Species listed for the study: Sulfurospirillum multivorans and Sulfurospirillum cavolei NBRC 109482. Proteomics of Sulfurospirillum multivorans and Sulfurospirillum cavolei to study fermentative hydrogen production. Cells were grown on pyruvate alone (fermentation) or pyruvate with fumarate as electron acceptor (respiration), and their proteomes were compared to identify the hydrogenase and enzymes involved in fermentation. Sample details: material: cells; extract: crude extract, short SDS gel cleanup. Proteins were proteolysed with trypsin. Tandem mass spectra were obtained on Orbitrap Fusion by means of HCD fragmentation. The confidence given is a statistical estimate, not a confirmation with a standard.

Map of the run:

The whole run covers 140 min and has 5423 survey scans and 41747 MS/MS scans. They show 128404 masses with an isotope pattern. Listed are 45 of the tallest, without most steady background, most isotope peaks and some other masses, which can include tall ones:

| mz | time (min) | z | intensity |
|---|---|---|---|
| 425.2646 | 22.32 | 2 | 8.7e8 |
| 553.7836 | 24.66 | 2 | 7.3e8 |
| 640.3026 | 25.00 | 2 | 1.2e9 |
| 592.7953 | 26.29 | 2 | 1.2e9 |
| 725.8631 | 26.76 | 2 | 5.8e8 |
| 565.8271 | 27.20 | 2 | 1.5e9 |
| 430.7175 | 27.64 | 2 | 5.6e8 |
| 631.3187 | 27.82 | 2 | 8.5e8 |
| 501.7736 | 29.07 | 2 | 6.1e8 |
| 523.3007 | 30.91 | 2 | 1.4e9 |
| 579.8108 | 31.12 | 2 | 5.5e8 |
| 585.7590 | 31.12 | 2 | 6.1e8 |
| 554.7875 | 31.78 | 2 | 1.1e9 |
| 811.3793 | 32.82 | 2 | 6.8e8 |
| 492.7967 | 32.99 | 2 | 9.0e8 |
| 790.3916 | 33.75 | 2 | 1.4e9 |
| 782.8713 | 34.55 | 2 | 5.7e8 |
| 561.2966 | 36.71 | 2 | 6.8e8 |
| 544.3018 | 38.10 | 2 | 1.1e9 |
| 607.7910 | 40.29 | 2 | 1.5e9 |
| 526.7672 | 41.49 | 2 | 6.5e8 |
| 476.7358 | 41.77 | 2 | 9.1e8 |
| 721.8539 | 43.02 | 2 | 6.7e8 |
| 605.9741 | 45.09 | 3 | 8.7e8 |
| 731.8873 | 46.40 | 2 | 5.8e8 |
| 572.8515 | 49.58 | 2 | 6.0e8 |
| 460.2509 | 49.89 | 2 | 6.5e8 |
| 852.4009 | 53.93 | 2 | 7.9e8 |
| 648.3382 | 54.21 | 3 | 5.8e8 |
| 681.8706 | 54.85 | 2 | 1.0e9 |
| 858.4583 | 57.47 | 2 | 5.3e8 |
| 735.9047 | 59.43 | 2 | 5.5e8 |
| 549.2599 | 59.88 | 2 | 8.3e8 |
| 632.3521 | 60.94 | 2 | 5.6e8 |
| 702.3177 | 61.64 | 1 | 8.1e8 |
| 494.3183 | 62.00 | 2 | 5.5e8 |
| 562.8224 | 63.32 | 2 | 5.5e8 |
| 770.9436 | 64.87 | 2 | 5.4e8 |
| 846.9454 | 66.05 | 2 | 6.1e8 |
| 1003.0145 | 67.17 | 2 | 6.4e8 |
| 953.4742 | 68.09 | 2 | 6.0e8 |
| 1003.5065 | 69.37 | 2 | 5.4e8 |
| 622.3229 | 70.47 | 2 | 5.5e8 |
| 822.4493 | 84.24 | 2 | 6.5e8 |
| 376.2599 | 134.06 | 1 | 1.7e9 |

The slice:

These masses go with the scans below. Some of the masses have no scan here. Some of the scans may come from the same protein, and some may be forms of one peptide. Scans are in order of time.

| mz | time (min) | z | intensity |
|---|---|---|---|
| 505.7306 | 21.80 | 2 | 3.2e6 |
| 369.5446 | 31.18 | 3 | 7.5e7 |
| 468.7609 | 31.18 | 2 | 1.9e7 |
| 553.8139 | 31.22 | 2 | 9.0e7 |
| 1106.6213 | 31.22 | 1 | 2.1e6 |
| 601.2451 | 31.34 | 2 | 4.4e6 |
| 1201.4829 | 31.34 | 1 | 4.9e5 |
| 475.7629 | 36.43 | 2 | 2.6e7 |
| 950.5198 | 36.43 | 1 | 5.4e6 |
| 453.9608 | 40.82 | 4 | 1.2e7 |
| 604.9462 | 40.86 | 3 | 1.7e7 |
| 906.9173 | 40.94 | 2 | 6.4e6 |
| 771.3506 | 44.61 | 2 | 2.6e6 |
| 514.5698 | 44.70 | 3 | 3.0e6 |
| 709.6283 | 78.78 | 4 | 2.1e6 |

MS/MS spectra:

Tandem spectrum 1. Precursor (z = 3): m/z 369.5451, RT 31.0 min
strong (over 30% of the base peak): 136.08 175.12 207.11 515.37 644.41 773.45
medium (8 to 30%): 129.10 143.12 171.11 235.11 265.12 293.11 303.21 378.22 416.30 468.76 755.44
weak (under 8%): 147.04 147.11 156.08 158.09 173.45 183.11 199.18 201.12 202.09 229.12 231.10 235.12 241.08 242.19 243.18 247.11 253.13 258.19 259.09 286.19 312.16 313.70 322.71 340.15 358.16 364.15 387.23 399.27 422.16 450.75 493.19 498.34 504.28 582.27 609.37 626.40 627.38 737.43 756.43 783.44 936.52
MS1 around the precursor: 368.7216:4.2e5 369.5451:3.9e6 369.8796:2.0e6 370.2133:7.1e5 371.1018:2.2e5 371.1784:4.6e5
Peak annotations: 136.08: immonium Y, 143.12: a2, 158.09: y1-NH3, 171.11: b2, 175.12: y1, 201.12: int(EV-CO), 207.11: int(AY-CO), 229.12: int(EV), 231.10: int(EE-CO), 235.11: int(AY), 241.08: int(EE-H2O), 242.19: int(LK), 258.19: y4²⁺, 259.09: int(EE), 265.12: int(YE-CO), 286.19: y2-NH3, 293.11: int(YE), 303.21: y2, 313.70: y5-H2O²⁺, 322.71: y5²⁺, 340.15: int(EEV-H2O), 358.16: int(EEV), 364.15: int(AYE), 378.22: y6-H2O²⁺, 387.23: y6²⁺, 399.27: y3-NH3, 416.30: y3, 422.16: int(YEE), 468.76: y7²⁺, 493.19: int(AYEE), 498.34: y4-NH3, 504.28: y8²⁺, 515.37: y4, 626.40: y5-H2O, 627.38: y5-NH3, 644.41: y5, 755.44: y6-H2O, 756.43: y6-NH3, 773.45: y6, 936.52: y7
Likeliest peptide: VAYEEVLKR
Match probability: 99%
Source protein: Phosphoribosylaminoimidazole-succinocarboxamide synthase (purC, A0AA86AMZ5)

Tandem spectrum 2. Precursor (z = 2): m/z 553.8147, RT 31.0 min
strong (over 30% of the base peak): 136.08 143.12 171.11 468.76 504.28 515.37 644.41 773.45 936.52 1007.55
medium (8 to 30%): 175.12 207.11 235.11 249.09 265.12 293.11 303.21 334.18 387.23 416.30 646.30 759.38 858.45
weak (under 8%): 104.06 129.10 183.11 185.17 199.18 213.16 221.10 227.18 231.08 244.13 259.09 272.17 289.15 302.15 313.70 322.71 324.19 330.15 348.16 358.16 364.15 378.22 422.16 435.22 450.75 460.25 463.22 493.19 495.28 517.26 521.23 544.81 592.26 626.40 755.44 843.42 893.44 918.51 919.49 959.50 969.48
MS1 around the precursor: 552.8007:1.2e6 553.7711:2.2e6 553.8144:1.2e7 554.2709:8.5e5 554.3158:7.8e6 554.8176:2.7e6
Same neutral mass as scan 1, at another charge and at about the same time. Recurring here: scan 1's y4, y5, y5²⁺, y6, y6²⁺, y7, y7²⁺ and y8²⁺.
Peak annotations: 136.08: immonium Y, 143.12: a2, 171.11: b2, 175.12: y1, 185.17: int(VL-CO), 207.11: int(AY-CO), 213.16: int(VL), 235.11: int(AY), 259.09: int(EE), 265.12: int(YE-CO), 293.11: int(YE), 303.21: y2, 313.70: y5-H2O²⁺, 322.71: y5²⁺, 334.18: b3, 358.16: int(EEV), 364.15: int(AYE), 378.22: y6-H2O²⁺, 387.23: y6²⁺, 416.30: y3, 422.16: int(YEE), 435.22: a4, 460.25: y7-NH3²⁺, 463.22: b4, 468.76: y7²⁺, 493.19: int(AYEE), 495.28: y8-H2O²⁺, 504.28: y8²⁺, 515.37: y4, 521.23: int(YEEV), 544.81: precursor-H2O²⁺, 592.26: b5, 626.40: y5-H2O, 644.41: y5, 755.44: y6-H2O, 773.45: y6, 918.51: y7-H2O, 919.49: y7-NH3, 936.52: y7, 1007.55: y8
Likeliest peptide: VAYEEVLKR
Match probability: 99%
Source protein: Phosphoribosylaminoimidazole-succinocarboxamide synthase (purC, A0AA86AMZ5)

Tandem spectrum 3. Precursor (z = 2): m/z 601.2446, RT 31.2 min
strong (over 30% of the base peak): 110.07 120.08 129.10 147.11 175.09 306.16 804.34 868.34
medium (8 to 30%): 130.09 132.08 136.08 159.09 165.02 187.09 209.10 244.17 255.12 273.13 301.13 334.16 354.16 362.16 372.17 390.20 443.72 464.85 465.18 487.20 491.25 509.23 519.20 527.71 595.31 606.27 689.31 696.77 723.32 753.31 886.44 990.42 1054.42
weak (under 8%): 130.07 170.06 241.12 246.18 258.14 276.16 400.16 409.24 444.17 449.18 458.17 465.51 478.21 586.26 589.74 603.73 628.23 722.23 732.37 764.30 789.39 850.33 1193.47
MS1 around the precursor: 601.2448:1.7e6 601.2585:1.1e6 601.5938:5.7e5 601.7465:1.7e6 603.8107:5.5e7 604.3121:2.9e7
Peak annotations: 120.08: immonium F, 129.10: y1-H2O, 130.09: y1-NH3, 147.11: y1, 159.09: immonium W, 258.14: y2-H2O, 276.16: y2, 306.16: a2, 334.16: b2, 390.20: y3, 449.18: b3, 491.25: y4, 519.20: y8-NH3²⁺, 527.71: y8²⁺, 606.27: y5, 689.31: y6-CH4SO, 753.31: y6, 804.34: y7-CH4SO, 850.33: y7-H2O, 868.34: y7, 990.42: y8-CH4SO, 1054.42: y8
Likeliest peptide: FWDM(ox)DTNEK
Match probability: 99%
Source protein: Phosphoribosylaminoimidazole-succinocarboxamide synthase (purC, A0AA86AMZ5)

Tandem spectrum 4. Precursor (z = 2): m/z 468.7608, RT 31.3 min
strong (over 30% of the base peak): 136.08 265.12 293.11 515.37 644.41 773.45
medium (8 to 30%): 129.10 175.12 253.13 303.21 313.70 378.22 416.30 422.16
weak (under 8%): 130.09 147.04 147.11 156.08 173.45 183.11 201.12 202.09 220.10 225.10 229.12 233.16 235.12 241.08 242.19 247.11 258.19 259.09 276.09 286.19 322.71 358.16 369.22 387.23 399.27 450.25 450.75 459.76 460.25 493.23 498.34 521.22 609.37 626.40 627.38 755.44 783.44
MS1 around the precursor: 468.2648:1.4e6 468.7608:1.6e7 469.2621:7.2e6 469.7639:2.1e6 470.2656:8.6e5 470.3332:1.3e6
Compared with scan 1, the neutral mass is about 170.11 Da lighter. The two peak together, so the shorter may have broken off the longer in the ion source. The peaks in common include scan 1's y2, y3, y4, y4²⁺, y5, y5²⁺, y6 and y6²⁺.
Peak annotations: 136.08: immonium Y, 175.12: y1, 201.12: int(EV-CO), 229.12: int(EV), 241.08: int(EE-H2O), 242.19: int(LK), 258.19: y4²⁺, 259.09: int(EE), 265.12: a2, 286.19: y2-NH3, 293.11: b2, 303.21: y2, 313.70: y5-H2O²⁺, 322.71: y5²⁺, 358.16: int(EEV), 378.22: y6-H2O²⁺, 387.23: y6²⁺, 399.27: y3-NH3, 416.30: y3, 422.16: b3, 459.76: precursor-H2O²⁺, 460.25: precursor-NH3²⁺, 493.23: a4, 498.34: y4-NH3, 515.37: y4, 521.22: b4, 626.40: y5-H2O, 627.38: y5-NH3, 644.41: y5, 755.44: y6-H2O, 773.45: y6
Likeliest peptide: YEEVLKR
Match probability: 99%
Source protein: Phosphoribosylaminoimidazole-succinocarboxamide synthase (purC, A0AA86AMZ5)

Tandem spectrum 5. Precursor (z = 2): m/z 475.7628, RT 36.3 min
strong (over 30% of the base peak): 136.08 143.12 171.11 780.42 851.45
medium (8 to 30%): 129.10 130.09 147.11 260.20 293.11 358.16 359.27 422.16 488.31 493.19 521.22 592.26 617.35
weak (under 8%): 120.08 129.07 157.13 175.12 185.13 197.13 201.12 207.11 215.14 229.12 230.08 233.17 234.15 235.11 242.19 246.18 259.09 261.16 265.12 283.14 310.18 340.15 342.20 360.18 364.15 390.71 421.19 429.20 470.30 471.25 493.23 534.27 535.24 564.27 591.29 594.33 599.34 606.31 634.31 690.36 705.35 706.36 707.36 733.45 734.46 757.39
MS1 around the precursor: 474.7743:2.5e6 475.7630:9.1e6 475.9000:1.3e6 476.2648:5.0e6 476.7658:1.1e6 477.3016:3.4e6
Against scan 1, this peptide measures about 156.10 Da lighter. Recurring here: scan 1's b2. Shifted by that mass: that scan's y2 to 147.11 (y1 here), y3 to 260.20 (y2 here), y4 to 359.27 (y3 here), y5 to 488.31 (y4 here), y6 to 617.35 (y5 here).
Peak annotations: 129.10: y1-H2O, 130.09: y1-NH3, 136.08: immonium Y, 143.12: a2, 147.11: y1, 171.11: b2, 201.12: int(EV-CO), 207.11: int(AY-CO), 229.12: int(EV), 235.11: int(AY), 242.19: y2-H2O, 259.09: int(EE), 260.20: y2, 265.12: int(YE-CO), 293.11: int(YE), 340.15: int(EEV-H2O), 342.20: int(EVL), 358.16: int(EEV), 359.27: y3, 364.15: int(AYE), 390.71: y6²⁺, 422.16: int(YEE), 470.30: y4-H2O, 471.25: int(EEVL), 488.31: y4, 493.19: int(AYEE), 521.22: int(YEEV), 564.27: a5, 592.26: b5, 599.34: y5-H2O, 617.35: y5, 780.42: y6, 851.45: y7
Likeliest peptide: VAYEEVLK
Match probability: 99%
Source protein: Phosphoribosylaminoimidazole-succinocarboxamide synthase (purC, A0AA86AMZ5)

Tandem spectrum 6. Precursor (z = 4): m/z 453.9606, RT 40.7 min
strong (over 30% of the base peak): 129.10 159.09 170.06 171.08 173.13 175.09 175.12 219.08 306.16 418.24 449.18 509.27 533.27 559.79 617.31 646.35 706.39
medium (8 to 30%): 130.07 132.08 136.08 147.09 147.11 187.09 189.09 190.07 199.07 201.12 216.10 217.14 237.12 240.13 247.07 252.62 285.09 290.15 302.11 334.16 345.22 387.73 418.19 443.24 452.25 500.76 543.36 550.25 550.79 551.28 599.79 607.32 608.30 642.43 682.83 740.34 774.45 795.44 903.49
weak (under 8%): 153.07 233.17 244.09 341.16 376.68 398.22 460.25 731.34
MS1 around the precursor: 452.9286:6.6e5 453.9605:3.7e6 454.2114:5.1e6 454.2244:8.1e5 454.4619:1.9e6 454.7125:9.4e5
Peak annotations: 159.09: immonium W, 175.12: y1, 216.10: int(TN), 219.08: int(DM-CO), 244.09: int(NE), 247.07: int(DM), 290.15: y2, 302.11: int(WD), 306.16: a2, 334.16: b2, 387.73: y6²⁺, 418.24: y3, 443.24: y7-H2O²⁺, 449.18: b3, 452.25: y7²⁺, 500.76: y8-NH3²⁺, 509.27: y8²⁺, 533.27: y4, 550.79: y9-H2O²⁺, 551.28: y9-NH3²⁺, 559.79: y9²⁺, 608.30: y10-H2O²⁺, 617.31: y10²⁺, 646.35: y5, 682.83: y11²⁺, 731.34: y12-H2O²⁺, 740.34: y12²⁺, 774.45: y6, 903.49: y7
Likeliest peptide: FWDMDTNEKLDKDR
Match probability: 99%
Source protein: Phosphoribosylaminoimidazole-succinocarboxamide synthase (purC, A0AA86AMZ5)

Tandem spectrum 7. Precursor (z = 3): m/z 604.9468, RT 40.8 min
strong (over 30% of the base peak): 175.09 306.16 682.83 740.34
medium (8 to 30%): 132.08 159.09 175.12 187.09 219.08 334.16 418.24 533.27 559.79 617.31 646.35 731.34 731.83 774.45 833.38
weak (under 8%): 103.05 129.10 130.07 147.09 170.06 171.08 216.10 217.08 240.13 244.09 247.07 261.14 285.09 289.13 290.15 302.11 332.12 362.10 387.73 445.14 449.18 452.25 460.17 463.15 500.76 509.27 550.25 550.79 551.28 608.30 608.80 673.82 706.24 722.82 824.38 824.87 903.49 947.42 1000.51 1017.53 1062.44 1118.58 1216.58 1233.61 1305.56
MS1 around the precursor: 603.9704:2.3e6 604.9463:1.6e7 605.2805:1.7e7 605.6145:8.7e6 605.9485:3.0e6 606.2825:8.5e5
Same neutral mass as scan 6, in a different charge state and at about the same time. The peaks in common include scan 6's y6²⁺, y7, y7²⁺, y8²⁺, y9²⁺, y10²⁺, y11²⁺ and y12²⁺.
Peak annotations: 159.09: immonium W, 175.12: y1, 216.10: int(TN), 217.08: int(DT), 219.08: int(DM-CO), 244.09: int(NE), 247.07: int(DM), 290.15: y2, 302.11: int(WD), 306.16: a2, 334.16: b2, 362.10: int(DMD), 387.73: y6²⁺, 418.24: y3, 449.18: b3, 452.25: y7²⁺, 460.17: int(DTNE), 463.15: int(DMDT), 500.76: y8-NH3²⁺, 509.27: y8²⁺, 533.27: y4, 550.79: y9-H2O²⁺, 551.28: y9-NH3²⁺, 559.79: y9²⁺, 608.30: y10-H2O²⁺, 608.80: y10-NH3²⁺, 617.31: y10²⁺, 646.35: y5, 673.82: y11-H2O²⁺, 682.83: y11²⁺, 731.34: y12-H2O²⁺, 731.83: y12-NH3²⁺, 740.34: y12²⁺, 774.45: y6, 824.38: y13-H2O²⁺, 824.87: y13-NH3²⁺, 833.38: y13²⁺, 903.49: y7, 1000.51: y8-NH3, 1017.53: y8, 1118.58: y9, 1216.58: y10-NH3, 1233.61: y10
Likeliest peptide: FWDMDTNEKLDKDR
Match probability: 99%
Source protein: Phosphoribosylaminoimidazole-succinocarboxamide synthase (purC, A0AA86AMZ5)

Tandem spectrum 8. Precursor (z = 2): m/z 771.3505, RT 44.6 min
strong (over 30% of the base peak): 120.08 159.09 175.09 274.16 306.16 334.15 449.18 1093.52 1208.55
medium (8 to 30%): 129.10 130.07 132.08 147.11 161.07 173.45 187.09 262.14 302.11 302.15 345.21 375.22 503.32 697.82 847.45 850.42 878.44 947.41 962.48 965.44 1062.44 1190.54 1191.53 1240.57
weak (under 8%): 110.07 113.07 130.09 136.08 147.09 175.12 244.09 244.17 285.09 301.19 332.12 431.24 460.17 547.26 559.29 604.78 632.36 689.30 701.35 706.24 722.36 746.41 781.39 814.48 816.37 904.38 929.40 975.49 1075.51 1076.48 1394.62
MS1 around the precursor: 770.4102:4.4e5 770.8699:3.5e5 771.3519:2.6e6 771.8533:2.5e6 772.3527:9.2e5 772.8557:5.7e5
Relative to scan 6, this peptide measures about 271.13 Da lighter. Shared peaks include scan 6's b2 and b3. Moved by the same mass: scan 6's y3 to 147.11 (y1 here), y4 to 262.14 (y2 here), y5 to 375.22 (y3 here), y6 to 503.32 (y4 here), y7 to 632.36 (y5 here).
Peak annotations: 120.08: immonium F, 129.10: y1-H2O, 130.09: y1-NH3, 147.11: y1, 159.09: immonium W, 244.09: int(NE), 262.14: y2, 302.11: int(WD), 306.16: a2, 334.15: b2, 375.22: y3, 449.18: b3, 460.17: int(DTNE), 503.32: y4, 547.26: y9²⁺, 604.78: y10²⁺, 632.36: y5, 697.82: y11²⁺, 746.41: y6, 847.45: y7, 962.48: y8, 1075.51: y9-H2O, 1093.52: y9, 1190.54: y10-H2O, 1191.53: y10-NH3, 1208.55: y10, 1394.62: y11
Likeliest peptide: FWDMDTNEKLDK
Match probability: 99%
Source protein: Phosphoribosylaminoimidazole-succinocarboxamide synthase (purC, A0AA86AMZ5)

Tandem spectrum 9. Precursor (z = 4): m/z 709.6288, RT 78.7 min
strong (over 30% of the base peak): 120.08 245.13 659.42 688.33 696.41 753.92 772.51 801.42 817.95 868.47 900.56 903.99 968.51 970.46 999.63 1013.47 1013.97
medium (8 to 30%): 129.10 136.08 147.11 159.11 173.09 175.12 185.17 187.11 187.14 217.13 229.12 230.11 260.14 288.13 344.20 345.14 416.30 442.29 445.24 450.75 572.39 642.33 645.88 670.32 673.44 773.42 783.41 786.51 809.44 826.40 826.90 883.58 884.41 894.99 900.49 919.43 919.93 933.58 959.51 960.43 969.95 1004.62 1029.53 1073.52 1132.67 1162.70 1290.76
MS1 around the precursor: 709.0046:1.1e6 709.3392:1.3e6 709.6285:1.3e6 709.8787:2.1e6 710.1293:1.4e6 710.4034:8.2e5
Peak annotations: none made
Likeliest peptide: none found

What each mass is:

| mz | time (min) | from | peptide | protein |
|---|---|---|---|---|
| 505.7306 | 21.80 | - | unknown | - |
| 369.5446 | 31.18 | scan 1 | VAYEEVLKR | purC |
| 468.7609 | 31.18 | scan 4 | YEEVLKR | purC |
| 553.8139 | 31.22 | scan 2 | VAYEEVLKR | purC |
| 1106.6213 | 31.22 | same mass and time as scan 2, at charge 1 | VAYEEVLKR | purC |
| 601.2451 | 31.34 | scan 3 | FWDM(ox)DTNEK | purC |
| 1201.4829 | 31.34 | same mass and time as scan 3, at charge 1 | FWDM(ox)DTNEK | purC |
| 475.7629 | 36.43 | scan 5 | VAYEEVLK | purC |
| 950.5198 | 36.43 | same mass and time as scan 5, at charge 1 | VAYEEVLK | purC |
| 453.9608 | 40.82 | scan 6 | FWDMDTNEKLDKDR | purC |
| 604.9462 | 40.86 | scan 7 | FWDMDTNEKLDKDR | purC |
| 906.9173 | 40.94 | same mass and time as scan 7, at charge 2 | FWDMDTNEKLDKDR | purC |
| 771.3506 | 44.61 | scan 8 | FWDMDTNEKLDK | purC |
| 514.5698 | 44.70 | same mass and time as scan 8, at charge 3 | FWDMDTNEKLDK | purC |
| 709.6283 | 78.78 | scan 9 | unknown | - |

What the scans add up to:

- Scans 1, 2, 3, 4, 5, 6, 7 and 8: 6 peptides of Phosphoribosylaminoimidazole-succinocarboxamide synthase (purC, A0AA86AMZ5). These scans cover residues 202-215 and 225-233 of its 237 residues.